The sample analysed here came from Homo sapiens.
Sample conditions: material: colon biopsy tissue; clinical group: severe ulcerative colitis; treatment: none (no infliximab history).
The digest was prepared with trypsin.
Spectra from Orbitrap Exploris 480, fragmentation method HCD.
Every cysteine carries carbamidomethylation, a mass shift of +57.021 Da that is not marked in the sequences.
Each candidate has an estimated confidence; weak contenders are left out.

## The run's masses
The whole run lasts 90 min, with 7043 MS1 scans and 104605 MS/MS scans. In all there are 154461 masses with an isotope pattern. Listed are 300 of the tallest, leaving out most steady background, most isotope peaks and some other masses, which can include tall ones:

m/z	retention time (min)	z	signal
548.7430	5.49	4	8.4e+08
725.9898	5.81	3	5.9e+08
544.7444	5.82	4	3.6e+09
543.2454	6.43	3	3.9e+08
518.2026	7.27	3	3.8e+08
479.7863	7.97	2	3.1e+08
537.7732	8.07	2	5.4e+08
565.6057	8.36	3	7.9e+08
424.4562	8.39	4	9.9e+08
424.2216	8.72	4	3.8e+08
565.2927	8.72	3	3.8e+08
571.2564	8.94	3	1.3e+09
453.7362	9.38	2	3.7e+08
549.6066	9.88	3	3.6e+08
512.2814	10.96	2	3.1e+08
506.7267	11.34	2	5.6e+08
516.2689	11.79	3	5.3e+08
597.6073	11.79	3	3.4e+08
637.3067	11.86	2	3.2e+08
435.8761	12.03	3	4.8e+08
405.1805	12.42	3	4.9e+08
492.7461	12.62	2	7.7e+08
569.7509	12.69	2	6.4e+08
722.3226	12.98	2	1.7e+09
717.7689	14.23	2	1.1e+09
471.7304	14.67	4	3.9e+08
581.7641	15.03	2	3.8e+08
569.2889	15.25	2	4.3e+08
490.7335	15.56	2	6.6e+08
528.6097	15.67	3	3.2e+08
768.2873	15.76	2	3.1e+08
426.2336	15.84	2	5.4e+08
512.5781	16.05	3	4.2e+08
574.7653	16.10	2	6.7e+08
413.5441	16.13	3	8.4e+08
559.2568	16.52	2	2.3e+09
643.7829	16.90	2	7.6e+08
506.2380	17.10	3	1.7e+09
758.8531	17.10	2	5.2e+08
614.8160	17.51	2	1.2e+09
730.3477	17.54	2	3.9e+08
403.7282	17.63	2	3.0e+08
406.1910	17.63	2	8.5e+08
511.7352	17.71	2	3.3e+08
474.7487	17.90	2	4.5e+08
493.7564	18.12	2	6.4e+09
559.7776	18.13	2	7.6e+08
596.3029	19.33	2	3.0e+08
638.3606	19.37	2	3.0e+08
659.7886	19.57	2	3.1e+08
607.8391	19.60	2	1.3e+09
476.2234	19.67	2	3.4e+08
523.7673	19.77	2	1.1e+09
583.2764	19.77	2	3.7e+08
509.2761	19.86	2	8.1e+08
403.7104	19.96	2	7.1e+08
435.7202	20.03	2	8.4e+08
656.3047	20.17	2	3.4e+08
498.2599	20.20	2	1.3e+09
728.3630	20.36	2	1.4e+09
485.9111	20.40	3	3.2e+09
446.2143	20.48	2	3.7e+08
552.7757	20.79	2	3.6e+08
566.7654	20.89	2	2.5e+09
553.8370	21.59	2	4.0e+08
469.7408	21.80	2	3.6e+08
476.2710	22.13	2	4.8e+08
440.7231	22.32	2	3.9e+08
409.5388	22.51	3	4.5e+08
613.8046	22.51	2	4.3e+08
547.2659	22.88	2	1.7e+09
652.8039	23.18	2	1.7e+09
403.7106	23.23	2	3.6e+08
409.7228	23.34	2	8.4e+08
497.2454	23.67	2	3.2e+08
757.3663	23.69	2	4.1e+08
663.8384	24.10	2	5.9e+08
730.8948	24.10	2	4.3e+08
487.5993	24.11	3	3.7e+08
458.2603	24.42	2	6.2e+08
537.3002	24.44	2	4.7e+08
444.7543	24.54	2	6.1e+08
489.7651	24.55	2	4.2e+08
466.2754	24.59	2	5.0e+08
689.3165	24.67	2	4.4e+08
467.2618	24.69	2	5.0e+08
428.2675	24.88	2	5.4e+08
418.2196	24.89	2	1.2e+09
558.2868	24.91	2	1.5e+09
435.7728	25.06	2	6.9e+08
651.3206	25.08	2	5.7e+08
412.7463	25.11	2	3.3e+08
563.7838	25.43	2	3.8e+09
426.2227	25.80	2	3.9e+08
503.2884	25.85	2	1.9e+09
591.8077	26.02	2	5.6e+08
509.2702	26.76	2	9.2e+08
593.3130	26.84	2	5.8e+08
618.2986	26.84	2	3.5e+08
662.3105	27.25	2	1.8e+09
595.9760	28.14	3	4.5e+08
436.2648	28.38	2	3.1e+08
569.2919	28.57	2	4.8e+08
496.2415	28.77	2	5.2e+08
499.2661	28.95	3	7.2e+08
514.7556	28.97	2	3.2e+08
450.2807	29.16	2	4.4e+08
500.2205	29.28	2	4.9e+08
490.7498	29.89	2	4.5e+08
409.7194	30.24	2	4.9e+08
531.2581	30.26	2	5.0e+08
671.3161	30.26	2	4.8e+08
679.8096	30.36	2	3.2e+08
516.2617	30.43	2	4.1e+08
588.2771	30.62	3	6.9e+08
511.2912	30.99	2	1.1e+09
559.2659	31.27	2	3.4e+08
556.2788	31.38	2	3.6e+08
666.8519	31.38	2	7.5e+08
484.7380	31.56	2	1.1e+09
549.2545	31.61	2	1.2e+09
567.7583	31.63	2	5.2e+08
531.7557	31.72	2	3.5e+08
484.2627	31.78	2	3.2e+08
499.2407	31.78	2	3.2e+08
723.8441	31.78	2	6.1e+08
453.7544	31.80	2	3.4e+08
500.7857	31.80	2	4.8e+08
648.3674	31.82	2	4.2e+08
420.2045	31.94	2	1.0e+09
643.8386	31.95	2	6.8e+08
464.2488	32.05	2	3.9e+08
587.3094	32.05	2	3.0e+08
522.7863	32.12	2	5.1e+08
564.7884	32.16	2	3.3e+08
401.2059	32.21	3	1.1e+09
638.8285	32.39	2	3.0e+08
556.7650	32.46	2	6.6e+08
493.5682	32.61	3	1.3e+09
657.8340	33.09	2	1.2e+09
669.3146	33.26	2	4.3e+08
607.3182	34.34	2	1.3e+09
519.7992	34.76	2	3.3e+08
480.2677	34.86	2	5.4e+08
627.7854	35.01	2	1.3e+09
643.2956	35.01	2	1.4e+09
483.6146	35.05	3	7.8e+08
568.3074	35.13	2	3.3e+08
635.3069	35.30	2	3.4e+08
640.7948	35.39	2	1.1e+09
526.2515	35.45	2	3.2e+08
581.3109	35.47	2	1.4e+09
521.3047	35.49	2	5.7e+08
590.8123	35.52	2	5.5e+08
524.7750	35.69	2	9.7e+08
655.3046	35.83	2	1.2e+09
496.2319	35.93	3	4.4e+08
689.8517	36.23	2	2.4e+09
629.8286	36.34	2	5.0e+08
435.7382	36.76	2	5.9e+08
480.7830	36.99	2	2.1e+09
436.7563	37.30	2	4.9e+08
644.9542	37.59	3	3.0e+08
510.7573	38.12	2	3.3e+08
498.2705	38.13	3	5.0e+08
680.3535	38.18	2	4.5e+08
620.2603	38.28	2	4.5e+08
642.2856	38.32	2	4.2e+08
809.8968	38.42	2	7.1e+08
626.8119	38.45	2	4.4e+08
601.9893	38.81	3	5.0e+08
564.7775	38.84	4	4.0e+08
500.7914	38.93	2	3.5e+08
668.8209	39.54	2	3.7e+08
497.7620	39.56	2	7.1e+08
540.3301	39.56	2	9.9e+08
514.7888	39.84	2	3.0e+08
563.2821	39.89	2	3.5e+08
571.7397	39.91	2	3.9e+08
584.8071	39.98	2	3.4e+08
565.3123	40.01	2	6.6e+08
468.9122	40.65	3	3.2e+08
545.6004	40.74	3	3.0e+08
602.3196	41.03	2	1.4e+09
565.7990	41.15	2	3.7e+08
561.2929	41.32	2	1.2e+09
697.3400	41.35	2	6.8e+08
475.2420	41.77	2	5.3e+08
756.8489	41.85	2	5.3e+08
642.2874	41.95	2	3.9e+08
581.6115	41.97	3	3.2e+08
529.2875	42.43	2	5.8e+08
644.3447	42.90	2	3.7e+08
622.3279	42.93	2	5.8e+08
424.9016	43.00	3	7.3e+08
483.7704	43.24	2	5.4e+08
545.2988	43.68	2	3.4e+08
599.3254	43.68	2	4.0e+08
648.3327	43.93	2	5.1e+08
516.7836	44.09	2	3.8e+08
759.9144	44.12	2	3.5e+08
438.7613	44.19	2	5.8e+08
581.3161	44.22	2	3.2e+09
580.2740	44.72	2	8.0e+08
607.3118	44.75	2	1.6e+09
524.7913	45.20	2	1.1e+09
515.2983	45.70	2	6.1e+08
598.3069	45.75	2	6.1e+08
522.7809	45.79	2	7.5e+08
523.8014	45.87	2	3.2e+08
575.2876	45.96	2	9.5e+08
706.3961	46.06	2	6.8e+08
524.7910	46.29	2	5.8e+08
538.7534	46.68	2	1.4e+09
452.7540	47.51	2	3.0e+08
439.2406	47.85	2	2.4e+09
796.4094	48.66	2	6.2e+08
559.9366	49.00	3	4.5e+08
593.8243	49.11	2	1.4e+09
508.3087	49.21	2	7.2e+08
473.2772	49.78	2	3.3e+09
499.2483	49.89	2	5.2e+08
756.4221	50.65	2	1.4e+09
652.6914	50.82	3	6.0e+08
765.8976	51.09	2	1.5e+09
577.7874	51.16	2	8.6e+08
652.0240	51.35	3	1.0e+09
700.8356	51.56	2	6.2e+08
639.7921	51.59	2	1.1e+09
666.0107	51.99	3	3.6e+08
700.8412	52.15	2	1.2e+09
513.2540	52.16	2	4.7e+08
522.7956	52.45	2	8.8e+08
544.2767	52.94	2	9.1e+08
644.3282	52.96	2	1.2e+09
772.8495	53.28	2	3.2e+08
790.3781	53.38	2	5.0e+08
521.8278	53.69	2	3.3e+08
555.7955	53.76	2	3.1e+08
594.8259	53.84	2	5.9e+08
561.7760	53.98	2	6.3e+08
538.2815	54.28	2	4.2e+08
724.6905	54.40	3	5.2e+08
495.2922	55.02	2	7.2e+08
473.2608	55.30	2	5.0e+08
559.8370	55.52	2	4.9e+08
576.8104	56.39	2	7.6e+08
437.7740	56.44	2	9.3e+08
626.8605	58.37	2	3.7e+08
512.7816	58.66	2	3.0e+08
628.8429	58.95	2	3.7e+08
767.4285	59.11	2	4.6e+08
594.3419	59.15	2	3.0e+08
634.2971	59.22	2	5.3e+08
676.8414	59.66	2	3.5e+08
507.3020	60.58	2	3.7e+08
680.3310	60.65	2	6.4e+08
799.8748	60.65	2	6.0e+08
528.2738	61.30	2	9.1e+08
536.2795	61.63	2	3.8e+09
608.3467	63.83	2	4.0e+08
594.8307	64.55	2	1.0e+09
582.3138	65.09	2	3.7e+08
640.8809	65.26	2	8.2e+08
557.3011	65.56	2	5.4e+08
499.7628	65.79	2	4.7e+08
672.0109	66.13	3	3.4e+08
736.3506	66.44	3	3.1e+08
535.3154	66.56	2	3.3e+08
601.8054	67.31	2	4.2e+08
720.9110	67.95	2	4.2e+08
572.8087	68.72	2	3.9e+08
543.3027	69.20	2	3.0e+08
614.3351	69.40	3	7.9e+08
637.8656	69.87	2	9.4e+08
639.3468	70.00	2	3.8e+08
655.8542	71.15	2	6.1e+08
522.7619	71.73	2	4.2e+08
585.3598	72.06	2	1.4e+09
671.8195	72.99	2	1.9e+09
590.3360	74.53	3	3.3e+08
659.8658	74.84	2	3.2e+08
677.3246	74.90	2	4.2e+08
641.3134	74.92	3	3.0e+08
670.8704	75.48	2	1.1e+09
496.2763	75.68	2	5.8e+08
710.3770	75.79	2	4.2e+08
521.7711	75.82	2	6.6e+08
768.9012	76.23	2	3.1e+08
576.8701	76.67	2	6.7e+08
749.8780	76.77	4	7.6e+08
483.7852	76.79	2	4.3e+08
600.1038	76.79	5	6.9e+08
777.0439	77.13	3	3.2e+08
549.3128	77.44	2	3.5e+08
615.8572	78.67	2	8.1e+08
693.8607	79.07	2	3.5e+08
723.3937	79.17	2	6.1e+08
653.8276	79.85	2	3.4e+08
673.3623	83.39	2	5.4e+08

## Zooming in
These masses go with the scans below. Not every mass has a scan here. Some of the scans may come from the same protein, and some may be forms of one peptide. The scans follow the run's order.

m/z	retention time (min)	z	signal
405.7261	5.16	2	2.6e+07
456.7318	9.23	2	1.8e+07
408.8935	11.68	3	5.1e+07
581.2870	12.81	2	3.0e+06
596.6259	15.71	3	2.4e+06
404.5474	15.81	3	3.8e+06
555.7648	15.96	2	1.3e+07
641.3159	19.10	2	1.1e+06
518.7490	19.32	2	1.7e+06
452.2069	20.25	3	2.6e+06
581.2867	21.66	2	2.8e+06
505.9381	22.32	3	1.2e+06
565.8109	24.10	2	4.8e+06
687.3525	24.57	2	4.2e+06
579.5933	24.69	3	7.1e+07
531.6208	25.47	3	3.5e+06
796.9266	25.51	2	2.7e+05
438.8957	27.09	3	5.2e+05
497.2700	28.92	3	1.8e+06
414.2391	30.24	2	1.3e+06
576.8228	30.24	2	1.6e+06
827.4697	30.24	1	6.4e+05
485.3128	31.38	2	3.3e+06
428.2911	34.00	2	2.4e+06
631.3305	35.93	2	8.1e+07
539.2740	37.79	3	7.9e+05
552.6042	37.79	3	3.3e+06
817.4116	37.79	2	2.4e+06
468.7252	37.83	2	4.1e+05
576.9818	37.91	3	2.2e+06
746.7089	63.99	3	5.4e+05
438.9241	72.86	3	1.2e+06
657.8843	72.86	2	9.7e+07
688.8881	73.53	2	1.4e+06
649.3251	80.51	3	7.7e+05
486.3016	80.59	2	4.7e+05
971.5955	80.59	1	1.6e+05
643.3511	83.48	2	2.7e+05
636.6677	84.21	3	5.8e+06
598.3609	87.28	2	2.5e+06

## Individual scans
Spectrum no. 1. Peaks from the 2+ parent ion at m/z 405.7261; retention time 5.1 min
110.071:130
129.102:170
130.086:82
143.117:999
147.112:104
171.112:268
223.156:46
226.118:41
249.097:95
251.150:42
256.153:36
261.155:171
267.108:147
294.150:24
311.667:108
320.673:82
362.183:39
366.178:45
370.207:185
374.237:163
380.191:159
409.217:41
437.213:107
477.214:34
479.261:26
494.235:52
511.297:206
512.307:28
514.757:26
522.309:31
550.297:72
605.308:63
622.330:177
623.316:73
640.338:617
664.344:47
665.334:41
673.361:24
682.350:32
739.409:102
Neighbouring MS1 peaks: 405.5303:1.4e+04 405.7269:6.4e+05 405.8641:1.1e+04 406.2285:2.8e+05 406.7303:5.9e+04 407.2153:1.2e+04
Leading candidate: AVEHINK - confident, 99%
Marked peaks: 143.12 [a2], 640.34 [y5], 171.11 [b2], 511.30 [y4], 370.21 [y6^2], 622.33 [y5-18], 261.16 [y2], 129.10 [y1-18], 374.24 [y3], 380.19 [internal EHI], 267.11 [internal EH], 110.07 [imm H], 311.67 [y5-18^2], 437.21 [b4], 147.11 [y1], 739.41 [y6], 249.10 [internal EH-18], 320.67 [y5^2], 130.09 [y1-17], 623.32 [y5-17], 550.30 [b5], 494.24 [internal EHIN], 664.34 [b6], 223.16 [internal HI-28], 366.18 [internal VEH], 251.15 [internal HI], 409.22 [a4], 362.18 [internal EHI-18], 256.15 [y4^2], 479.26 [internal VEHI]

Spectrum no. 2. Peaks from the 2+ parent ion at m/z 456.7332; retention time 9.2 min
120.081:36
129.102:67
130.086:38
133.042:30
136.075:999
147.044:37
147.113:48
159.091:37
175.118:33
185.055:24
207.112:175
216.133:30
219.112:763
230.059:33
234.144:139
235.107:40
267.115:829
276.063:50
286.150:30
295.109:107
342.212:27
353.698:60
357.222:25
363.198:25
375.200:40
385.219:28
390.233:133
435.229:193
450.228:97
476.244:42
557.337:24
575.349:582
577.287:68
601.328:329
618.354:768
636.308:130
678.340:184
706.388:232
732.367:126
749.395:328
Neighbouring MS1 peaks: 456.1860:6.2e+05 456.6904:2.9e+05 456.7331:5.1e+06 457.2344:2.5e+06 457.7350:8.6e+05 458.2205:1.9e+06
Leading candidate: YMGK[+43.0058]GVSK - probable, 90%
Marked peaks: 136.08 [imm Y], 267.12 [a2], 618.35 [y6], 601.33 [y6-17], 749.40 [y7], 234.14 [y2], 390.23 [y4], 732.37 [y7-17], 295.11 [b2], 129.10 [y1-18], 147.11 [y1], 375.20 [y7^2], 130.09 [y1-17], 286.15 [internal GK[+43.0058]G], 216.13 [y2-18], 385.22 [internal GK[+43.0058]GV]

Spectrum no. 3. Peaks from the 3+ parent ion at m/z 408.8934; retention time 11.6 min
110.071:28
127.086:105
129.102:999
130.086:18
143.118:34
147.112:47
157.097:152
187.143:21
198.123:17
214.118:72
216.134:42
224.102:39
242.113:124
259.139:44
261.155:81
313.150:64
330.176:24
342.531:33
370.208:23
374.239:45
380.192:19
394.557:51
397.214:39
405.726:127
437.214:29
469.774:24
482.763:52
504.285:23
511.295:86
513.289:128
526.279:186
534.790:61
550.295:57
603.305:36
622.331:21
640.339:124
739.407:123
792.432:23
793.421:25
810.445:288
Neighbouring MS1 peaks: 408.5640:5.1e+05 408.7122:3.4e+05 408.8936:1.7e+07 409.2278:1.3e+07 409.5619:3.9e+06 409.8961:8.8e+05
Relative to scan 1, the neutral mass is about 414.22 Da heavier. Shared peaks include scan 1's y1, y2, y3, y4, y5, y6 and y6^2.
Leading candidate: GVSK[+43.0058]AVEHINK - possible, 60% / [+43.0058]-GVSKAVEHINK - unlikely, 20%
The doubt is over which residue is modified.
Marked peaks under the best match: 129.10 [a2], 810.45 [y7], 526.28 [y9-17^2], 157.10 [b2], 405.73 [y7^2], 640.34 [y5], 739.41 [y6], 511.30 [y4], 261.16 [y2], 534.79 [y9^2], 482.76 [b9^2], 147.11 [y1], 374.24 [y3], 259.14 [internal SK[+43.0058]], 216.13 [a3], 397.21 [b4-18], 437.21 [internal AVEH], 110.07 [imm H], 793.42 [y7-17], 330.18 [internal SK[+43.0058]A], 792.43 [y7-18], 370.21 [y6^2], 622.33 [y5-18], 380.19 [internal EHI], 130.09 [y1-17]

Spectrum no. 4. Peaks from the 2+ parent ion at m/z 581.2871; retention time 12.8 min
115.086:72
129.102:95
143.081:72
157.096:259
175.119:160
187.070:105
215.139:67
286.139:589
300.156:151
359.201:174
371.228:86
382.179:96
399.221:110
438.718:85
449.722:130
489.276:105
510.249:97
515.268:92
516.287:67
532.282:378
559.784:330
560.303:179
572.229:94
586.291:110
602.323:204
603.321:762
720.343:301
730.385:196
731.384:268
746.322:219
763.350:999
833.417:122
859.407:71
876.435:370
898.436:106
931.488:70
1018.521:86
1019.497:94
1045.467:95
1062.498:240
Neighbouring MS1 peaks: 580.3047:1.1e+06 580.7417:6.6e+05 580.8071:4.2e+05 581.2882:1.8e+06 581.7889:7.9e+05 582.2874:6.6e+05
Leading candidate: VGELCAGK[+43.0058]ER - likely, 80%
Marked peaks: 763.35 [y6], 603.32 [y5], 286.14 [b3], 532.28 [y4], 876.44 [y7], 157.10 [b2], 1062.50 [y9], 746.32 [y6-17], 175.12 [y1], 300.16 [internal GEL], 586.29 [y5-17], 399.22 [b4], 187.07 [internal GE], 382.18 [y6^2], 129.10 [a2], 1045.47 [y9-17], 371.23 [a4], 438.72 [y7^2], 859.41 [y7-17]

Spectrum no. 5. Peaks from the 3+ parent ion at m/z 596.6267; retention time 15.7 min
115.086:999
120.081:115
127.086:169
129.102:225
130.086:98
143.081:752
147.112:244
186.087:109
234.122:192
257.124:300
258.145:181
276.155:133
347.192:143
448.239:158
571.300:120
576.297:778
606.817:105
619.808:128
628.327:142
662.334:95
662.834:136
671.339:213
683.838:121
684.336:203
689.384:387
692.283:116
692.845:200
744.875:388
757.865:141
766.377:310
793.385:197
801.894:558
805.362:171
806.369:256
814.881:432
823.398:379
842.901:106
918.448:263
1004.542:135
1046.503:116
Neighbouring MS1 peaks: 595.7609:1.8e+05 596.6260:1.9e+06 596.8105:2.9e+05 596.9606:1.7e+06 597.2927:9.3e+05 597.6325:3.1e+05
Leading candidate: AANFENHSGK[+43.0058]LGATAEK - probable, 90%
Marked peaks: 115.09 [a2], 576.30 [y6], 143.08 [b2], 814.88 [y15-17^2], 689.38 [y7], 823.40 [y15^2], 766.38 [y14^2], 257.12 [b3], 147.11 [y1], 129.10 [y1-18], 684.34 [y13-17^2], 692.85 [y13^2], 258.15 [y2-18], 448.24 [y4], 347.19 [y3], 628.33 [y12^2], 757.87 [y14-17^2], 1004.54 [y10], 276.16 [y2], 619.81 [y12-17^2], 683.84 [y13-18^2], 571.30 [y11^2], 120.08 [imm F], 186.09 [internal AN], 130.09 [y1-17]

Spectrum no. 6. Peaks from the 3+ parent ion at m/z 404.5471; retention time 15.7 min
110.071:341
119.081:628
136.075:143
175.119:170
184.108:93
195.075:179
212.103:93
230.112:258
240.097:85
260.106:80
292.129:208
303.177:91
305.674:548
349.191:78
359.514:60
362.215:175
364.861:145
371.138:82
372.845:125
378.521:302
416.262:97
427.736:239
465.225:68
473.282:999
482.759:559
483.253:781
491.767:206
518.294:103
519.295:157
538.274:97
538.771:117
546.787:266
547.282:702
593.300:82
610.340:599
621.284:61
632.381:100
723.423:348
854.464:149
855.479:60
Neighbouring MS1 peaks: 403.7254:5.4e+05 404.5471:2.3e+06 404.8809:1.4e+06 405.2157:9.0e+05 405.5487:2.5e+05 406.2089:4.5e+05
Leading candidate: TQQMLHGLQR - confident, 99%
Marked peaks: 473.28 [y4], 483.25 [y8-17^2], 547.28 [y9-17^2], 610.34 [y5], 305.67 [y5^2], 723.42 [y6], 110.07 [imm H], 230.11 [b2], 427.74 [y7^2], 491.77 [y8^2], 362.22 [y6^2], 175.12 [y1], 854.46 [y7], 416.26 [y3], 212.10 [b2-18], 303.18 [y2], 260.11 [internal QM]

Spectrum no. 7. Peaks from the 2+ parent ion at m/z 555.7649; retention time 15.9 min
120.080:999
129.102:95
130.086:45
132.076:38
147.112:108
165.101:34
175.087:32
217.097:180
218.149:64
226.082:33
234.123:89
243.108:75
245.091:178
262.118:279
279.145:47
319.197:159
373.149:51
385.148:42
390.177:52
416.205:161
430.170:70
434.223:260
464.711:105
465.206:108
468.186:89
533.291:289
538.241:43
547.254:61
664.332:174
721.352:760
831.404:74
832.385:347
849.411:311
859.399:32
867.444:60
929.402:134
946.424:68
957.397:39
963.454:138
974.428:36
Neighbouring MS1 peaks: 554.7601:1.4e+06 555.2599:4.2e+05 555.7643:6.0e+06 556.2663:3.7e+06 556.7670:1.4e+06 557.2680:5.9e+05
Leading candidate: FNQGMVDTAK - confident, 99%
Marked peaks: 120.08 [imm F], 721.35 [y7], 832.39 [y8-17], 849.41 [y8], 533.29 [y5], 262.12 [b2], 434.22 [y4], 245.09 [b2-17], 664.33 [y6], 416.21 [y8-18^2], 319.20 [y3], 963.45 [y9], 147.11 [y1], 129.10 [y1-18], 234.12 [a2], 243.11 [internal NQ], 831.40 [y8-18], 430.17 [b4-17], 218.15 [y2], 547.25 [parent-17^2], 390.18 [b3], 373.15 [b3-17], 130.09 [y1-17]

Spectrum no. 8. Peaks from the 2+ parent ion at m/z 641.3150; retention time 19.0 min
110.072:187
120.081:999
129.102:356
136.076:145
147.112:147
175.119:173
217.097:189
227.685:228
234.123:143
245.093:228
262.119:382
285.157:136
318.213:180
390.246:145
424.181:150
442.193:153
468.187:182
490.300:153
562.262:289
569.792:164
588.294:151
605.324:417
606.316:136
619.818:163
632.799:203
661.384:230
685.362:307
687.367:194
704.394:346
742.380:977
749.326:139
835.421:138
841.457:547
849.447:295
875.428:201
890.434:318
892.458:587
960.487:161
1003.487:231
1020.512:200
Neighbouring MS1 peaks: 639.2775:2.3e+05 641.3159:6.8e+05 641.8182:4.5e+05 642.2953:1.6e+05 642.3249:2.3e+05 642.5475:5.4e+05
Against scan 7, this peptide measures about 171.10 Da heavier. Shared peaks include scan 7's b2 and y1. Moved by the same mass: scan 7's y3 to 490.30 (y4 here), y4 to 605.32 (y5 here), y5 to 704.39 (y6 here), y6 to 835.42 (y7 here), y7 to 892.46 (y8 here).
Leading candidate: FNQGMVDTAK[+43.0058]K - probable, 90%
Marked peaks: 120.08 [imm F], 892.46 [y8], 605.32 [y5], 262.12 [b2], 129.10 [y1-18], 704.39 [y6], 1003.49 [y9-17], 245.09 [b2-17], 632.80 [parent-17^2], 875.43 [y8-17], 1020.51 [y9], 687.37 [y6-17], 318.21 [y2], 490.30 [y4], 588.29 [y5-17], 147.11 [y1], 234.12 [a2], 835.42 [y7]

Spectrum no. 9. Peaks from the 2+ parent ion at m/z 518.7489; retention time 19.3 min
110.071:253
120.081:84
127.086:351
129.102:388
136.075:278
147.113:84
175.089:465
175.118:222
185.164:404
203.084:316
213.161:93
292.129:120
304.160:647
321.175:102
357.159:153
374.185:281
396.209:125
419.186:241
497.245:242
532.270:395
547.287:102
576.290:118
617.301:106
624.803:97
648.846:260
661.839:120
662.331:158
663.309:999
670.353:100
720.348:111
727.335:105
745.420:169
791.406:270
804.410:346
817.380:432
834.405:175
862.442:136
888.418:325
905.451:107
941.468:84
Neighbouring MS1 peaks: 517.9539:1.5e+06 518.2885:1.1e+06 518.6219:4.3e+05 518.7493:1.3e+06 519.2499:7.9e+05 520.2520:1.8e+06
Leading candidate: MAK[+43.0058]MIDER - probable, 90%
Marked peaks: 663.31 [y5], 304.16 [y2], 175.09 [a2], 817.38 [y6-17], 532.27 [y4], 888.42 [y7-17], 203.08 [b2], 374.19 [b3], 419.19 [y3], 175.12 [y1], 834.41 [y6], 357.16 [b3-17], 905.45 [y7]

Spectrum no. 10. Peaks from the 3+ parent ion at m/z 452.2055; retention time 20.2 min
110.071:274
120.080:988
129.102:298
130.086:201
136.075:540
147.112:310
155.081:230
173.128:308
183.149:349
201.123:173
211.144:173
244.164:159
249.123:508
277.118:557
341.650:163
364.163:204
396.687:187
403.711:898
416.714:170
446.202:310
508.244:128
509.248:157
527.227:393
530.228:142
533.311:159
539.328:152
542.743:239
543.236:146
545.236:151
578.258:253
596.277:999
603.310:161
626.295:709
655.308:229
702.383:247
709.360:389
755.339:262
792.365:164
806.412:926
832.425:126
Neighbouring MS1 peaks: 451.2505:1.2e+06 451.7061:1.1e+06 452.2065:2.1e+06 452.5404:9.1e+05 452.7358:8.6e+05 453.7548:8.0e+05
Leading candidate: QAAYEHFETMK - confident, 99%
Marked peaks: 120.08 [imm F], 136.08 [imm Y], 147.11 [y1], 446.20 [parent-18^3], 129.10 [y1-18], 110.07 [imm H], 578.26 [y9^2], 542.74 [y8^2], 655.31 [y5], 130.09 [y1-17], 396.69 [y6^2], 792.37 [y6], 341.65 [b6-18^2], 545.24 [b5-18], 530.23 [b9-18^2], 508.24 [y4]

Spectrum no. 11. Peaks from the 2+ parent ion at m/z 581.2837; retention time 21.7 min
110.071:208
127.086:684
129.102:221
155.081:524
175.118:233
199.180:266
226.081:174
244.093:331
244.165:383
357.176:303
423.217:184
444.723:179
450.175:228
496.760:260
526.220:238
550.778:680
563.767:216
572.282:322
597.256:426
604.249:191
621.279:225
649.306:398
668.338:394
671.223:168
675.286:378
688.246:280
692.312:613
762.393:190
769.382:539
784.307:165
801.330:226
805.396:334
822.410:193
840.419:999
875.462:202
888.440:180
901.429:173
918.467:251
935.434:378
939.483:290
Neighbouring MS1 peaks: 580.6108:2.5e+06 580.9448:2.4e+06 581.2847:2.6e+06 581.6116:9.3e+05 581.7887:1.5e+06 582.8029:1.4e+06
Leading candidate: QDLLAK[+43.0058]CDR - probable, 90%
Marked peaks: 692.31 [y5], 675.29 [y5-17], 805.40 [y6], 244.09 [b2], 572.28 [parent-18^2], 357.18 [b3], 175.12 [y1], 450.18 [y3], 621.28 [y4], 604.25 [y4-17], 226.08 [b2-18]

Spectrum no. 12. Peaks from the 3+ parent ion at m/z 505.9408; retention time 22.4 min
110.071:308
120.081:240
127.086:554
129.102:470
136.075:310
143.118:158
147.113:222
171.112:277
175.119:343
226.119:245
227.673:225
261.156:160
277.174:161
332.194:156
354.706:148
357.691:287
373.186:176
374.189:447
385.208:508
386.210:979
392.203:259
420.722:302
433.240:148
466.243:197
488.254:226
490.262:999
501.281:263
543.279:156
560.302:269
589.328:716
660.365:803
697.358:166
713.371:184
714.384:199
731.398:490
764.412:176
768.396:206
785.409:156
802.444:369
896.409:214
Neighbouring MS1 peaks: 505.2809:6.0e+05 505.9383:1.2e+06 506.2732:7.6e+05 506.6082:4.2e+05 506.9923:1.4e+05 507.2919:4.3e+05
Leading candidate: LGATAEK[+43.0058]AAAVGTANK - probable, 90%
Marked peaks: 490.26 [y5], 660.37 [y7], 589.33 [y6], 731.40 [y8], 129.10 [y1-18], 802.44 [y9], 357.69 [b7^2], 171.11 [b2], 147.11 [y1], 768.40 [b8-17], 714.38 [b7], 697.36 [b7-17], 261.16 [y2], 143.12 [a2], 785.41 [b8], 332.19 [y3], 543.28 [b6], 433.24 [y4]

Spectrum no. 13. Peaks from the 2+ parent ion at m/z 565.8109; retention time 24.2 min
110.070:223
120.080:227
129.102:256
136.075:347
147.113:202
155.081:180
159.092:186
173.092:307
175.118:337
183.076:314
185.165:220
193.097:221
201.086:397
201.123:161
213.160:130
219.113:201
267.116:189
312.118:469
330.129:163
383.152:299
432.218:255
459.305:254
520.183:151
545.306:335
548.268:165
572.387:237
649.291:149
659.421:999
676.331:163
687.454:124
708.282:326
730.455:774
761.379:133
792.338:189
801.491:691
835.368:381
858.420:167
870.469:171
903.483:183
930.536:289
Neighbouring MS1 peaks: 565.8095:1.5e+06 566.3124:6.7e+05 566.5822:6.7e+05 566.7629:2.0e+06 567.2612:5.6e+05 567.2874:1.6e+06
Leading candidate: EAEAASIK[+43.0058]IR - probable, 90%
Marked peaks: 659.42 [y5], 730.46 [y6], 801.49 [y7], 312.12 [b3-18], 201.09 [b2], 175.12 [y1], 183.08 [b2-18], 173.09 [a2], 383.15 [b4-18], 930.54 [y8], 459.31 [y3], 572.39 [y4], 330.13 [b3], 201.12 [internal SI]

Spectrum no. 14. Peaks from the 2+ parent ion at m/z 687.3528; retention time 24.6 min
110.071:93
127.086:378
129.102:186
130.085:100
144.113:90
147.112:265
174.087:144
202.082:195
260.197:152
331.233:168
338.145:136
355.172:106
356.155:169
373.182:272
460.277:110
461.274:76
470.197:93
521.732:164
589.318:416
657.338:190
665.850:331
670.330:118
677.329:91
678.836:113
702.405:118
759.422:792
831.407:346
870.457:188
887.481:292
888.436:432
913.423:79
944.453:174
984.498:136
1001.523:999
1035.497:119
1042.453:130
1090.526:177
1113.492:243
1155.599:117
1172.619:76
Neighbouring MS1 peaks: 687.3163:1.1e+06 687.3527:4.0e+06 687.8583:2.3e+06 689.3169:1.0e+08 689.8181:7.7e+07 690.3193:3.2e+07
Leading candidate: NSK[+43.0058]NQGIEEALK - probable, 90%
Marked peaks: 1001.52 [y9], 759.42 [y7], 589.32 [y5], 887.48 [y8], 373.18 [b3], 147.11 [y1], 202.08 [b2], 870.46 [y8-17], 129.10 [y1-18], 356.16 [b3-17], 331.23 [y3], 260.20 [y2], 174.09 [a2], 984.50 [y9-17], 702.41 [y6], 1155.60 [y10-17], 678.84 [parent-17^2], 460.28 [y4], 355.17 [b3-18], 130.09 [y1-17], 470.20 [b4-17], 1172.62 [y10]

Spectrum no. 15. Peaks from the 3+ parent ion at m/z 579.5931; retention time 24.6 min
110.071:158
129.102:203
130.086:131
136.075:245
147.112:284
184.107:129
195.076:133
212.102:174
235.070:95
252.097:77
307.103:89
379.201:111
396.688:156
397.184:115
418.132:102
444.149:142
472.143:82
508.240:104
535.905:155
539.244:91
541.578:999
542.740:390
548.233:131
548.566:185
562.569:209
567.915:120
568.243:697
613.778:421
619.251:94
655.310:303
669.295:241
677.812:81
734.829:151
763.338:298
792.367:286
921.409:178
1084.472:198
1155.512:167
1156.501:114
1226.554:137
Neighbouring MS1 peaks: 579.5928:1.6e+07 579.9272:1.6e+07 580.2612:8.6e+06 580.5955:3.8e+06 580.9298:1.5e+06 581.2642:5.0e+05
Against scan 10, the neutral mass is about 382.16 Da heavier. The peaks in common include scan 10's y1, y4, y5, y6, y6^2 and y8^2.
Leading candidate: NPGNQAAYEHFETMK - confident, 99%
Marked peaks: 541.58 [y14^3], 613.78 [y10^2], 542.74 [y8^2], 655.31 [y5], 763.34 [y13^2], 792.37 [y6], 147.11 [y1], 136.08 [imm Y], 669.30 [y11-17^2], 129.10 [y1-18], 1084.47 [y8], 921.41 [y7], 212.10 [b2], 1155.51 [y9], 110.07 [imm H], 396.69 [y6^2], 734.83 [y12^2], 1226.55 [y10], 195.08 [b2-17], 130.09 [y1-17], 184.11 [a2], 397.18 [internal PGNQ], 379.20 [y3], 508.24 [y4], 677.81 [y11^2], 252.10 [b3-17]

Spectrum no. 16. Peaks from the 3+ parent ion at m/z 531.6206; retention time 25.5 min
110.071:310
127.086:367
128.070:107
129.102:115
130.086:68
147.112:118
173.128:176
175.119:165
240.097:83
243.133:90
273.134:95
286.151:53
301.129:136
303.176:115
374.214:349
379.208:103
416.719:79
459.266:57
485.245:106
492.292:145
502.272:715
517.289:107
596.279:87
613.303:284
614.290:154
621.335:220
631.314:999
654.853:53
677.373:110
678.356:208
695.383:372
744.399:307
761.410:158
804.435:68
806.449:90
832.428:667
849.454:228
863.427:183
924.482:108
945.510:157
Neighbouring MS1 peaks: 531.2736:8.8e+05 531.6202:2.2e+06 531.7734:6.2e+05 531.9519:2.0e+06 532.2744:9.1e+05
Leading candidate: AAVHLEGK[+43.0058]IEQAQR - probable, 90%
Marked peaks: 631.31 [y5], 502.27 [y4], 832.43 [b8-17], 374.21 [y3], 110.07 [imm H], 744.40 [y6], 613.30 [y5-18], 849.45 [b8], 621.34 [b6], 678.36 [b7], 175.12 [y1], 761.41 [y13^2], 945.51 [b9-17], 614.29 [y5-17], 492.29 [b5], 303.18 [y2], 485.25 [y4-17], 379.21 [b4], 243.13 [internal LE], 416.72 [b8-17^2], 286.15 [y2-17]

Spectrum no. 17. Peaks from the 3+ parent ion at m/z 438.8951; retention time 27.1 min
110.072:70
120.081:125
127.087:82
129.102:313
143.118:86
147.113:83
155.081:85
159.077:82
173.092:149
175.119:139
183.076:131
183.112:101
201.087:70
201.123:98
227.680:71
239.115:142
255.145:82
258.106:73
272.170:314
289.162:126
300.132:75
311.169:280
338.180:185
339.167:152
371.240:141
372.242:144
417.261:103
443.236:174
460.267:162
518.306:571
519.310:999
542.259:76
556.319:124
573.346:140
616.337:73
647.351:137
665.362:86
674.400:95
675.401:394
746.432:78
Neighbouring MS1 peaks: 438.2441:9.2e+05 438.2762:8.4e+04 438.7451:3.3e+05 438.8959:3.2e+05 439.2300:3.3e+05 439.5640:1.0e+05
Leading candidate: NQGIEEALK[+43.0058]NR - probable, 90%
Marked peaks: 443.24 [y3-17], 460.27 [y3], 573.35 [y4], 175.12 [y1], 289.16 [y2], 556.32 [y4-17], 542.26 [b5], 300.13 [b3]

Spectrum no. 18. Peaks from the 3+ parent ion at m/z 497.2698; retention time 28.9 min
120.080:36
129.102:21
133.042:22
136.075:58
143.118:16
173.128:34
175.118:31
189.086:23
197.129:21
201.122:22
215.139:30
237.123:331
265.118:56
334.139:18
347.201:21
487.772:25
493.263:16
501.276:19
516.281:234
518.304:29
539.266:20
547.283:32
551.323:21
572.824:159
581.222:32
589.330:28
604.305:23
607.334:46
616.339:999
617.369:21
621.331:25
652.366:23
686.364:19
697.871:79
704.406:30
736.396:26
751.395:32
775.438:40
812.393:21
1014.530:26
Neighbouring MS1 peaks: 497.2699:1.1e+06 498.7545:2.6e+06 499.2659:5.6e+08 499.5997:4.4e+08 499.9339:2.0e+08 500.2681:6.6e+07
Leading candidate: STVEGIQASVK[+43.0058]TAR - possible, 40%
Marked peaks: 775.44 [y7], 175.12 [y1], 704.41 [y6], 518.30 [y4], 189.09 [b2], 617.37 [y5], 347.20 [y3], 501.28 [y4-17]

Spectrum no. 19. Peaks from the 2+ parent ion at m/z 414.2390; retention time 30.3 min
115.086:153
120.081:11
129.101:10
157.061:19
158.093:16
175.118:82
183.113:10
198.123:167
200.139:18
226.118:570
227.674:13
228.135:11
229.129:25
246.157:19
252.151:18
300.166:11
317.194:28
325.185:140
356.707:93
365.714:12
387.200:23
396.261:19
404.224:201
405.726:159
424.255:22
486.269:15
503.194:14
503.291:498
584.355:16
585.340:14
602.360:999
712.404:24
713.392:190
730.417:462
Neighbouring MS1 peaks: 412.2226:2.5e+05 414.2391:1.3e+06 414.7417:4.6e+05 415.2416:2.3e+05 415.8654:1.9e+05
Leading candidate: PQVVSAAR - confident, 99%
Marked peaks: 602.36 [y6], 226.12 [b2], 503.29 [y5], 730.42 [y7], 404.22 [y4], 713.39 [y7-17], 198.12 [a2], 405.73 [parent-17^2], 325.19 [b3], 356.71 [y7-18^2], 175.12 [y1], 317.19 [y3], 229.13 [y2-17], 712.40 [y7-18], 387.20 [y4-17], 424.26 [b4], 246.16 [y2], 396.26 [a4], 252.15 [y5^2], 200.14 [internal QV-28], 158.09 [y1-17], 584.36 [y6-18], 486.27 [y5-17], 365.71 [y7^2], 228.14 [internal QV], 300.17 [y3-17]

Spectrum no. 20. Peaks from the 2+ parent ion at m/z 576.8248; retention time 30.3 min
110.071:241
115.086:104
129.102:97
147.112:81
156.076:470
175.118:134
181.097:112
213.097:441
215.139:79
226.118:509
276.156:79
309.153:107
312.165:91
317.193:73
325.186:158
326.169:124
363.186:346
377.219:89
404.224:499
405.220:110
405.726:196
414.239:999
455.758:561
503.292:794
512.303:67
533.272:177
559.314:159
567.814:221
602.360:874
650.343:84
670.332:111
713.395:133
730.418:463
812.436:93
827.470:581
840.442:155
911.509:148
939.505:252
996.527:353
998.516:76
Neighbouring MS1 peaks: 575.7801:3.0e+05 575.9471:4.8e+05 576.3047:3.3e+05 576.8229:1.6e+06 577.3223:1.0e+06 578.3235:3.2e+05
Leading candidate: [-18.0106]-ELTPQVVSAAR - unlikely, 35%
Marked peaks: 414.24 [y8^2], 602.36 [y6], 503.29 [y5], 827.47 [y8], 455.76 [y9-18^2], 226.12 [internal PQ], 404.22 [y4], 730.42 [y7], 567.81 [parent-18^2], 405.73 [y8-17^2], 533.27 [b5-18], 325.19 [internal PQV], 175.12 [y1], 713.40 [y7-17], 326.17 [b3], 650.34 [b6], 215.14 [internal LT], 317.19 [y3], 512.30 [y10-18^2]

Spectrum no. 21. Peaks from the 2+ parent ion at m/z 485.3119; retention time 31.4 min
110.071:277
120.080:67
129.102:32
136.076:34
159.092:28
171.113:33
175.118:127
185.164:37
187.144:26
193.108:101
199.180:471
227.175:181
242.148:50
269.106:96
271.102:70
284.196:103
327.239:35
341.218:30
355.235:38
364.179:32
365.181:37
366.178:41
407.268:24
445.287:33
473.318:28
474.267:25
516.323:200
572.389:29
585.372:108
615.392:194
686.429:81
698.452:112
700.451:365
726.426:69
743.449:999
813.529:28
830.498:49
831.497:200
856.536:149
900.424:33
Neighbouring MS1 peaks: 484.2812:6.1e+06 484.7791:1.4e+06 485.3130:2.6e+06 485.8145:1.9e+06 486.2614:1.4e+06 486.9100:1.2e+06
Leading candidate: ILGAVAK[+43.0058]VR - probable, 90%
Marked peaks: 743.45 [y7], 199.18 [a2], 516.32 [y4], 615.39 [y5], 227.18 [b2], 856.54 [y8], 175.12 [y1], 284.20 [b3], 686.43 [y6], 726.43 [y7-17], 242.15 [internal LGA], 355.24 [b4], 327.24 [a4], 445.29 [y3], 171.11 [internal LG], 341.22 [internal LGAV]

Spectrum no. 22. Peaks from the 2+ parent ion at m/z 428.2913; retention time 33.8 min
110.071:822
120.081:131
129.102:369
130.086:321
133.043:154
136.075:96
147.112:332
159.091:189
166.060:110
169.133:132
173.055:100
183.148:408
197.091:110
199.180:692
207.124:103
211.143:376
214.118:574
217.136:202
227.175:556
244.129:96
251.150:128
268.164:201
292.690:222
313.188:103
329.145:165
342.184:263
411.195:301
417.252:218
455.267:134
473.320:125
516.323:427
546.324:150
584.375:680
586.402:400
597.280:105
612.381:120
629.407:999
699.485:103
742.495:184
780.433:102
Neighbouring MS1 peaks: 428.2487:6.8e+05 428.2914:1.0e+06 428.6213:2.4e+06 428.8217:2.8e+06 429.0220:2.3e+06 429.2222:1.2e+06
Leading candidate: ILLVAK[+43.0058]R - probable, 90%
Marked peaks: 629.41 [y5], 199.18 [a2], 227.18 [b2], 516.32 [y4], 417.25 [y3], 742.50 [y6], 612.38 [y5-17]

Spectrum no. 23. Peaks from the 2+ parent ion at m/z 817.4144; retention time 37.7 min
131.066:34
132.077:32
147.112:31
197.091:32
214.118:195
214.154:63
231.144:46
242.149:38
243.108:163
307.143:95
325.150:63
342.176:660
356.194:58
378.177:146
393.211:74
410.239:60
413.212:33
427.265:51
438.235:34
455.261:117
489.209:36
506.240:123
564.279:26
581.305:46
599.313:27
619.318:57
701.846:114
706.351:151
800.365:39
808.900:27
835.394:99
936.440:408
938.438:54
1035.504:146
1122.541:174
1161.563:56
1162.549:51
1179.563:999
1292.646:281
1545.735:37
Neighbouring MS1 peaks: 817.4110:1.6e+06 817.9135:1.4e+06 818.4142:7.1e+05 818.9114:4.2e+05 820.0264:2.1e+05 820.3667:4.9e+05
Leading candidate: VNQIGSVTESLQACK - likely, 80% / VNQIGSVTESIQACK - unlikely, 20%
These differ only by I and L, which have the same mass.
Marked peaks under the best match: 1179.56 [y11], 342.18 [b3], 936.44 [y8], 1292.65 [y12], 214.12 [b2], 1122.54 [y10], 243.11 [internal NQ], 706.35 [y6], 378.18 [y3], 1035.50 [y9], 506.24 [y4], 455.26 [b4], 701.85 [y13-18^2], 835.39 [y7], 307.14 [y2], 325.15 [b3-17], 214.15 [internal QI-28], 356.19 [internal NQI], 619.32 [y5], 1161.56 [y11-18], 427.27 [a4], 581.31 [b6-18], 242.15 [internal QI], 489.21 [y4-17], 438.24 [b4-17], 413.21 [internal NQIG], 197.09 [b2-17], 147.11 [y1], 808.90 [parent-17^2], 599.31 [b6]

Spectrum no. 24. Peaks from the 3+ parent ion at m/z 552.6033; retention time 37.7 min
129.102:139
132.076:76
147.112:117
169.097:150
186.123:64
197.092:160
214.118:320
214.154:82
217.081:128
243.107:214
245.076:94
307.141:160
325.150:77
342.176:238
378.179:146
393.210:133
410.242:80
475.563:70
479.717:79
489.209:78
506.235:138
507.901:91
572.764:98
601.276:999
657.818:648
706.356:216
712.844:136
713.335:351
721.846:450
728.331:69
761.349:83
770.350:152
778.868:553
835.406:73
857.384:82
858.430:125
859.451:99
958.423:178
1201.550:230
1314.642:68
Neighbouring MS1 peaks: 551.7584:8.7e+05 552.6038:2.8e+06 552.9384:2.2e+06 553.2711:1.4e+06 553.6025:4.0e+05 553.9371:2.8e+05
Leading candidate: VNQIGSVTESIQACK plus a sodium ion in place of a proton (+21.982 Da), site not determined - possible, 45% / VNQIGSVTESLQACK + a sodium ion in place of a proton (+21.982 Da) (site open) - possible, 45%
These differ only by I and L, which have the same mass.
Marked peaks under the best match: 601.28 [y11^2], 657.82 [y12^2], 778.87 [y14^2], 721.85 [y13^2], 713.34 [y13-17^2], 214.12 [b2], 342.18 [b3], 1201.55 [y11], 706.36 [y6], 243.11 [internal NQ], 958.42 [y8], 197.09 [b2-17], 307.14 [y2], 770.35 [y14-17^2], 378.18 [y3], 129.10 [y1-18], 506.24 [y4], 712.84 [y13-18^2], 147.11 [y1], 572.76 [y10^2], 857.38 [y7], 479.72 [y8^2], 489.21 [y4-17], 325.15 [b3-17], 1314.64 [y12], 186.12 [a2]

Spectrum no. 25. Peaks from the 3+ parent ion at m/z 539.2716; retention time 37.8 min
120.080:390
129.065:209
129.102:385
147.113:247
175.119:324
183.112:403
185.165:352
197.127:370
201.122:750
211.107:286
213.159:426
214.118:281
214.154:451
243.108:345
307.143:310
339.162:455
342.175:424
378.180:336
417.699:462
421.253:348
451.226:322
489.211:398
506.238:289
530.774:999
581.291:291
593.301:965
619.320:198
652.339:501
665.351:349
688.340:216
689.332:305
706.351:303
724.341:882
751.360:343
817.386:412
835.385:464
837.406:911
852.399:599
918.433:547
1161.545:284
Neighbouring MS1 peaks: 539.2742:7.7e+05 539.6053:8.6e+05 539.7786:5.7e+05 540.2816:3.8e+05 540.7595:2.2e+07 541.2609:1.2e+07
Leading candidate: VNQIGSVT[-18.0106]ESIQACK - unlikely, 35% / VNQIGSVT[-18.0106]ESLQACK - unlikely, 35% / VNQIGSVTE[-18.0106]SIQACK - unlikely, 10%
Marked peaks under the best match: 918.43 [y8], 342.18 [b3], 817.39 [y7-18], 489.21 [y4-17], 129.10 [y1-18], 378.18 [y3], 307.14 [y2], 689.33 [y6-17], 706.35 [y6], 506.24 [y4], 1161.55 [y11], 214.12 [b2], 147.11 [y1], 688.34 [y6-18], 619.32 [y5]

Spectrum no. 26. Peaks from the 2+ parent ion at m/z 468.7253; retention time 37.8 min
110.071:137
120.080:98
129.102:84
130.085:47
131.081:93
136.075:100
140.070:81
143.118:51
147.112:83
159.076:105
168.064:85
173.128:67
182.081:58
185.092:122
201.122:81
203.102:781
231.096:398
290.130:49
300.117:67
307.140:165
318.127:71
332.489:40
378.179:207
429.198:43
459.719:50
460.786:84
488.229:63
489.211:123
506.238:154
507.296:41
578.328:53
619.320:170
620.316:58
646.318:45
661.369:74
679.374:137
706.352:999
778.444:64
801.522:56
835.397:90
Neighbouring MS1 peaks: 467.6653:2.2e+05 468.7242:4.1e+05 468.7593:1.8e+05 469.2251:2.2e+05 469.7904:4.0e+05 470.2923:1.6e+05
Leading candidate: TESIQACK - possible, 50% / TESLQACK - possible, 50%
These differ only by I and L, which have the same mass.
Marked peaks under the best match: 706.35 [y6], 203.10 [a2], 231.10 [b2], 378.18 [y3], 619.32 [y5], 307.14 [y2], 506.24 [y4], 489.21 [y4-17], 835.40 [y7], 129.10 [y1-18], 147.11 [y1], 201.12 [internal SI], 318.13 [b3], 173.13 [internal SI-28], 300.12 [b3-18], 488.23 [y4-18], 459.72 [parent-18^2], 290.13 [a3], 130.09 [y1-17]

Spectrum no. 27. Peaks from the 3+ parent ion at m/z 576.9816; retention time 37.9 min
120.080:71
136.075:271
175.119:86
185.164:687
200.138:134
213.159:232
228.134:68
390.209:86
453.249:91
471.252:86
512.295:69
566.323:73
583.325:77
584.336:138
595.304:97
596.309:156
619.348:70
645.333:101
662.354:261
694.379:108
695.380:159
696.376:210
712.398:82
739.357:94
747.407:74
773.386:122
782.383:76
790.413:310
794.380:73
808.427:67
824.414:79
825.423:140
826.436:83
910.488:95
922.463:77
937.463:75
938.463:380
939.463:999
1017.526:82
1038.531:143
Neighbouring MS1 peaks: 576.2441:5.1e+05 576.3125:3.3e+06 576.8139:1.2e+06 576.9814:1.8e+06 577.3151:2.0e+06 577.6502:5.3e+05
Leading candidate: QVATALQNLQTK[+43.0058]TNR - probable, 90%
Marked peaks: 790.41 [y6], 662.35 [y5], 695.38 [b7-17], 584.34 [b6], 200.14 [a2], 773.39 [y6-17], 694.38 [b7-18], 645.33 [y5-17], 453.25 [b5-18], 175.12 [y1], 390.21 [y3], 471.25 [b5], 826.44 [b8], 1017.53 [y8], 712.40 [b7], 566.32 [b6-18], 228.13 [b2], 808.43 [b8-18]

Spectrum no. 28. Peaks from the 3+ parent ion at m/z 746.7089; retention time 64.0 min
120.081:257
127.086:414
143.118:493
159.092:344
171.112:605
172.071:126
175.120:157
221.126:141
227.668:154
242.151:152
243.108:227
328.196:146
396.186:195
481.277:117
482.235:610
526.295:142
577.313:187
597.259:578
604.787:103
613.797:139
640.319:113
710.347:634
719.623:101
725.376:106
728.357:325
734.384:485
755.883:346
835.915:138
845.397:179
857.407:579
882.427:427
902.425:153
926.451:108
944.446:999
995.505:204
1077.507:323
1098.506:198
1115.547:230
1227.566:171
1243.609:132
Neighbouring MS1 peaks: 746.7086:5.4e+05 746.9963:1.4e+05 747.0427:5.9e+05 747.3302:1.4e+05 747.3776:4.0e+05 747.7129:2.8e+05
Leading candidate: AVAGNISDPGLQK[+43.0058]SFLDSGYR - probable, 90%
Marked peaks: 944.45 [y8], 710.35 [y6], 482.24 [y4], 171.11 [b2], 857.41 [y7], 597.26 [y5], 143.12 [a2], 882.43 [b10], 755.88 [y13^2], 728.36 [b8], 120.08 [imm F], 1115.55 [y9], 243.11 [internal AGN], 995.51 [b11], 1098.51 [y9-17], 396.19 [b5-17], 175.12 [y1], 242.15 [b3], 526.30 [b6], 613.80 [y10-17^2], 1243.61 [y10], 172.07 [internal GN], 926.45 [y8-18]

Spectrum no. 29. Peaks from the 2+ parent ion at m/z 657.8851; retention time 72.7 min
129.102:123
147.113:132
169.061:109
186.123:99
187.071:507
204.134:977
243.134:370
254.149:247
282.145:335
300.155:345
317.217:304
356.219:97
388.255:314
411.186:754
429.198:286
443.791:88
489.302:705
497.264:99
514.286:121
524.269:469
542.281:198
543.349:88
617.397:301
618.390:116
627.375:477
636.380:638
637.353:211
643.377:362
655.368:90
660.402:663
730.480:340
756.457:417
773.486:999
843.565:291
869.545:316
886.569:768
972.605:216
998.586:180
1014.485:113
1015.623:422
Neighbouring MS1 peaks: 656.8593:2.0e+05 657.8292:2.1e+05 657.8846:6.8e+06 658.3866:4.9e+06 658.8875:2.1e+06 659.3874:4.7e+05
Leading candidate: EGLELLK[+43.0058]TAIGK - probable, 90%
Marked peaks: 773.49 [y7], 204.13 [y2], 886.57 [y8], 411.19 [b4-18], 489.30 [y5], 660.40 [y6], 187.07 [b2], 524.27 [b5-18], 756.46 [y7-17], 243.13 [internal LE], 643.38 [y6-17], 300.16 [b3], 282.15 [b3-18], 869.55 [y8-17], 388.26 [y4], 317.22 [y3], 429.20 [b4], 637.35 [b6-18], 542.28 [b5], 998.59 [y9-17], 147.11 [y1], 129.10 [y1-18], 514.29 [a5], 169.06 [b2-18], 186.12 [y2-18], 356.22 [internal LEL], 655.37 [b6], 443.79 [y8^2]

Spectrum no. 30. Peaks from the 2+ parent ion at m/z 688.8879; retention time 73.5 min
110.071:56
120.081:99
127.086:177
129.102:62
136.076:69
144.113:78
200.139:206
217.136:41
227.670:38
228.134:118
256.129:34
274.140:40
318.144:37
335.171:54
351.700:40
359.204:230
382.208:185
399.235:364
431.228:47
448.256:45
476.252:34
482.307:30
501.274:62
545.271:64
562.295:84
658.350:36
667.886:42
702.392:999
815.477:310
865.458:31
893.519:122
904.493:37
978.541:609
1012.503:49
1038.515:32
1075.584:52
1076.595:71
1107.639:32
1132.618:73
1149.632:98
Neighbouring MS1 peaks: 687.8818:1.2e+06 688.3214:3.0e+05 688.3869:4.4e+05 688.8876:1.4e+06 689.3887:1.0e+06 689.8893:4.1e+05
Leading candidate: NLK[+43.0058]YLPFVPSR - probable, 90%
Marked peaks: 702.39 [y6], 978.54 [y8], 399.24 [b3], 815.48 [y7], 359.20 [y3], 200.14 [a2], 382.21 [b3-17], 228.13 [b2], 120.08 [imm F], 1149.63 [y9], 562.30 [b4], 1132.62 [y9-17], 136.08 [imm Y], 545.27 [b4-17], 501.27 [b8-17^2], 335.17 [internal K[+43.0058]Y], 431.23 [internal FVPS], 448.26 [internal LK[+43.0058]Y], 351.70 [y6^2], 658.35 [b5-17]

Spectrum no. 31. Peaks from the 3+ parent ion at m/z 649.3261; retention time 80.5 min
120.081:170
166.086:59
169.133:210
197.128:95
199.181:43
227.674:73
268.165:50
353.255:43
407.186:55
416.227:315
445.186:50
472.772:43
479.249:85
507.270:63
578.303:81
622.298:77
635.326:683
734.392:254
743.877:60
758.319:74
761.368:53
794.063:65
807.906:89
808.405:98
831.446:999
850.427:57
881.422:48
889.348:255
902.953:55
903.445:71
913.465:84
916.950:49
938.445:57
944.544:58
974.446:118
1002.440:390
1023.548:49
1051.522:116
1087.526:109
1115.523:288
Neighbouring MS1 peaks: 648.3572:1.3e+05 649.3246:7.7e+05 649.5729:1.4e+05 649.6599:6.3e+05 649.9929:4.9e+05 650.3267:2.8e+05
Leading candidate: LAM[+15.9949]QEFMILPVGAANFR plus a sodium ion in place of a proton (+21.982 Da), site not determined - probable, 90%
Marked peaks: 831.45 [y8], 635.33 [y6], 1002.44 [b8], 416.23 [y8^2], 1115.52 [b9], 889.35 [b7], 734.39 [y7], 169.13 [internal PV-28], 120.08 [imm F], 974.45 [a8], 1051.52 [b9-64], 1087.53 [a9], 808.41 [y14^2 13C], 197.13 [internal PV], 807.91 [y14^2], 578.30 [y5], 758.32 [b6], 507.27 [y4], 743.88 [y13^2], 938.45 [b8-64], 268.17 [b3-64], 916.95 [y16^2], 881.42 [y15^2], 472.77 [y9^2]

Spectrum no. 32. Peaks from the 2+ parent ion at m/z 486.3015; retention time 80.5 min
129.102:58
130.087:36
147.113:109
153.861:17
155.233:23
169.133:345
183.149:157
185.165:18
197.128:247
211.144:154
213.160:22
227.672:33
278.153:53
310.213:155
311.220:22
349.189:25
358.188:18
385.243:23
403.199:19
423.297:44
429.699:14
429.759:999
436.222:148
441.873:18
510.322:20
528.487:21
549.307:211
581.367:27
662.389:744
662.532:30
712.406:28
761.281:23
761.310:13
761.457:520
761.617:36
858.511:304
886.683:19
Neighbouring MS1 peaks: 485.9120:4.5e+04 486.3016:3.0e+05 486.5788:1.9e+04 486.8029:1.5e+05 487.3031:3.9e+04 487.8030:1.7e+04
Leading candidate: LPVLISAMK - confident, 99%
Marked peaks: 429.76 [y8^2], 662.39 [y6], 761.46 [y7], 169.13 [internal PV-28], 858.51 [y8], 197.13 [internal PV], 549.31 [y5], 183.15 [a2], 310.21 [b3], 211.14 [b2], 436.22 [y4], 147.11 [y1], 129.10 [y1-18], 278.15 [y2], 423.30 [b4], 130.09 [y1-17], 581.37 [internal PVLISA], 349.19 [y3], 385.24 [internal LISA], 213.16 [internal VL], 403.20 [internal ISAM], 185.17 [internal VL-28]

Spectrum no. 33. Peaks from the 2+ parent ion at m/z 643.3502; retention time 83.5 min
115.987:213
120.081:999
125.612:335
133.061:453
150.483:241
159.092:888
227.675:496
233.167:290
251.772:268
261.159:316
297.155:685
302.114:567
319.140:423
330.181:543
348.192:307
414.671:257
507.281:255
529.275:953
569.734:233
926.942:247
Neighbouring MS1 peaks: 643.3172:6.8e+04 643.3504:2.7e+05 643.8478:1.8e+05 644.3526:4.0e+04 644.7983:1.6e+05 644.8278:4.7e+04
Leading candidate: LFSLPAQPLWN - confident, 99%
Marked peaks: 120.08 [imm F], 529.28 [y4], 159.09 [imm W], 297.16 [internal PAQ], 302.11 [y2-17], 330.18 [b3-18], 133.06 [y1], 319.14 [y2], 261.16 [b2], 348.19 [b3], 233.17 [a2]

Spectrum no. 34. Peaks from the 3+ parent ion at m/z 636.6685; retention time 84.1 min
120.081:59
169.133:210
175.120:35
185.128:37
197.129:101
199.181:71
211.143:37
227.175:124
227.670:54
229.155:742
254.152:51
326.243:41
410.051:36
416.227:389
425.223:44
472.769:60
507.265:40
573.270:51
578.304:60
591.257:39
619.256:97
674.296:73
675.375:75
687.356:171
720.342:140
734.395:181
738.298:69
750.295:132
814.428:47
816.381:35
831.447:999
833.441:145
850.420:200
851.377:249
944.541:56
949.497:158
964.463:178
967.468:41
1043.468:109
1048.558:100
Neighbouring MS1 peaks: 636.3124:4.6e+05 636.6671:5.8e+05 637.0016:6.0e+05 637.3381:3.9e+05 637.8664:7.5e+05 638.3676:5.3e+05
Compared with scan 31, this peptide measures about 37.97 Da lighter. Recurring here: that scan's y4, y5, y7, y8, y8^2 and y9^2. Moved by the same mass: scan 31's b6 to 720.34, b7 to 851.38, b8 to 964.46.
Leading candidate: LAMQEFMILPVGAANFR - confident, 99%
Marked peaks: 831.45 [y8], 416.23 [y8^2], 851.38 [b7], 169.13 [internal PV-28], 734.40 [y7], 964.46 [b8], 720.34 [b6], 227.18 [internal IL], 197.13 [internal PV], 199.18 [internal IL-28], 578.30 [y5], 472.77 [y9^2], 120.08 [imm F], 573.27 [b5], 254.15 [internal PVG], 814.43 [y8-17], 507.27 [y4], 211.14 [internal LP], 185.13 [b2], 175.12 [y1]

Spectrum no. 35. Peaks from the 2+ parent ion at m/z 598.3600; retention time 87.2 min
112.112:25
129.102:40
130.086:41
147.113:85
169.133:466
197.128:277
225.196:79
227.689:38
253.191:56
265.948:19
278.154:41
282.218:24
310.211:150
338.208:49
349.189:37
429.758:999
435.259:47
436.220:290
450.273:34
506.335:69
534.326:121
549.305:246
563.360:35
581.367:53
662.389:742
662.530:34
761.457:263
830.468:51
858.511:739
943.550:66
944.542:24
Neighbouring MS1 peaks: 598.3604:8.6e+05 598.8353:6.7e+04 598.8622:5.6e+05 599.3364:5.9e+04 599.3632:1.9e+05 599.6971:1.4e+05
Compared with scan 32, this peptide measures about 224.12 Da heavier. Recurring here: scan 32's y2, y3, y4, y5, y6, y7, y8 and y8^2. Moved by the same mass: that scan's b2 to 435.26 (b4 here), b3 to 534.33 (b5 here).
Leading candidate: [-18.0106]-ELLPVLISAMK - likely, 75%
Marked peaks: 429.76 [y8^2], 662.39 [y6], 858.51 [y8], 436.22 [y4], 197.13 [a2], 761.46 [y7], 549.31 [y5], 310.21 [a3], 534.33 [b5], 147.11 [y1], 506.34 [a5], 581.37 [internal PVLISA], 338.21 [b3], 435.26 [b4], 130.09 [y1-17], 278.15 [y2], 129.10 [y1-18], 349.19 [y3]

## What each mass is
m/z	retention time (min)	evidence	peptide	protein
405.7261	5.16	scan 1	AVEHINK	ENO1
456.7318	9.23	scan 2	YMGK[+43.0058]GVSK	ENO1
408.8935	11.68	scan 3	GVSK[+43.0058]AVEHINK (uncertain)	ENO1, if the peptide is right
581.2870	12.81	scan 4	VGELCAGK[+43.0058]ER (uncertain)	VCL, if the peptide is right
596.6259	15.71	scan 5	AANFENHSGK[+43.0058]LGATAEK	VCL
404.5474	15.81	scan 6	TQQMLHGLQR	RAD21
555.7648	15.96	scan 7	FNQGMVDTAK	CRELD2
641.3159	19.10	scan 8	FNQGMVDTAK[+43.0058]K	CRELD2
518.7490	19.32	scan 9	MAK[+43.0058]MIDER	VCL
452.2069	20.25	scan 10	QAAYEHFETMK	VCL
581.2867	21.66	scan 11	QDLLAK[+43.0058]CDR	VCL
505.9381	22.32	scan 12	LGATAEK[+43.0058]AAAVGTANK	VCL
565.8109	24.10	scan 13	EAEAASIK[+43.0058]IR	VCL
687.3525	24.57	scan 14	NSK[+43.0058]NQGIEEALK	VCL
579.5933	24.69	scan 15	NPGNQAAYEHFETMK	VCL
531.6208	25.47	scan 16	AAVHLEGK[+43.0058]IEQAQR	VCL
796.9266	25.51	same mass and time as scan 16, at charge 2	AAVHLEGK[+43.0058]IEQAQR	VCL
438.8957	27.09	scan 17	NQGIEEALK[+43.0058]NR	VCL
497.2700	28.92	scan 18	STVEGIQASVK[+43.0058]TAR (only a guess)	VCL, if the peptide is right
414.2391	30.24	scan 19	PQVVSAAR	VCL
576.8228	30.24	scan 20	[-18.0106]-ELTPQVVSAAR (only a guess)	VCL, if the peptide is right
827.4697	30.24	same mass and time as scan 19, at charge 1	PQVVSAAR	VCL
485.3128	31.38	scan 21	ILGAVAK[+43.0058]VR	VCL
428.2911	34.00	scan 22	ILLVAK[+43.0058]R	VCL
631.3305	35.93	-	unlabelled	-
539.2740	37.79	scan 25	VNQIGSVT[-18.0106]ESIQACK (site uncertain)	ENO1 (or a close relative)
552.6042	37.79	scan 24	VNQIGSVTESIQACK plus a sodium ion in place of a proton (+21.982 Da), site not determined (I or L uncertain)	ENO1 (or a close relative)
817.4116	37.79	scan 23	VNQIGSVTESLQACK (I or L uncertain)	ENO1 (or a close relative)
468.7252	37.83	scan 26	TESIQACK (I or L uncertain)	ENO1 (or a close relative)
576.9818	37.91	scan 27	QVATALQNLQTK[+43.0058]TNR	VCL
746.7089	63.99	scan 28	AVAGNISDPGLQK[+43.0058]SFLDSGYR	VCL
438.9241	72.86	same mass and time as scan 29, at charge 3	EGLELLK[+43.0058]TAIGK	ENO1
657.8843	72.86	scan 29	EGLELLK[+43.0058]TAIGK	ENO1
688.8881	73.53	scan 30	NLK[+43.0058]YLPFVPSR	FMOD
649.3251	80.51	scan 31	LAM[+15.9949]QEFMILPVGAANFR with a sodium ion in place of a proton (+21.982 Da) (unlocalised)	ENO1
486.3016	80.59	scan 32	LPVLISAMK	VCL
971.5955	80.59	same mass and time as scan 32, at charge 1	LPVLISAMK	VCL
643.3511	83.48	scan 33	LFSLPAQPLWN	RAD21
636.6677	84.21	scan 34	LAMQEFMILPVGAANFR	ENO1
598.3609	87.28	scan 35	[-18.0106]-ELLPVLISAMK (uncertain)	VCL, if the peptide is right

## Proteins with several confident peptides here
- Scans 1, 2, 23, 24, 25, 26, 29, 31 and 34: 7 peptides of Alpha-enolase (ENO1, P06733). These scans cover residues 57-71, 163-179, 222-233 and 344-358 of its 434 residues. 3 of the peptides could also come from a close relative. Scan 3 may belong here too.
- Scans 5, 9, 10, 11, 12, 13, 14, 15, 16, 17, 19, 21, 22, 27, 28 and 32: 16 peptides of Vinculin (VCL, P18206). These scans cover residues 171-178, 202-210, 217-230, 465-479, 489-502, 539-547, 630-655, 673-680, 685-699, 763-769, 803-832 and 1108-1117 of its 1134 residues. Scans 4, 18, 20 and 35 may belong here too.
- Scans 6 and 33: 2 peptides of Double-strand-break repair protein rad21 homolog (RAD21, O60216). These scans cover residues 372-382 and 560-569 of its 631 residues.
- Scans 7 and 8: 2 peptides of Protein disulfide isomerase CRELD2 (CRELD2, Q6UXH1). These scans cover residues 41-51 of its 353 residues.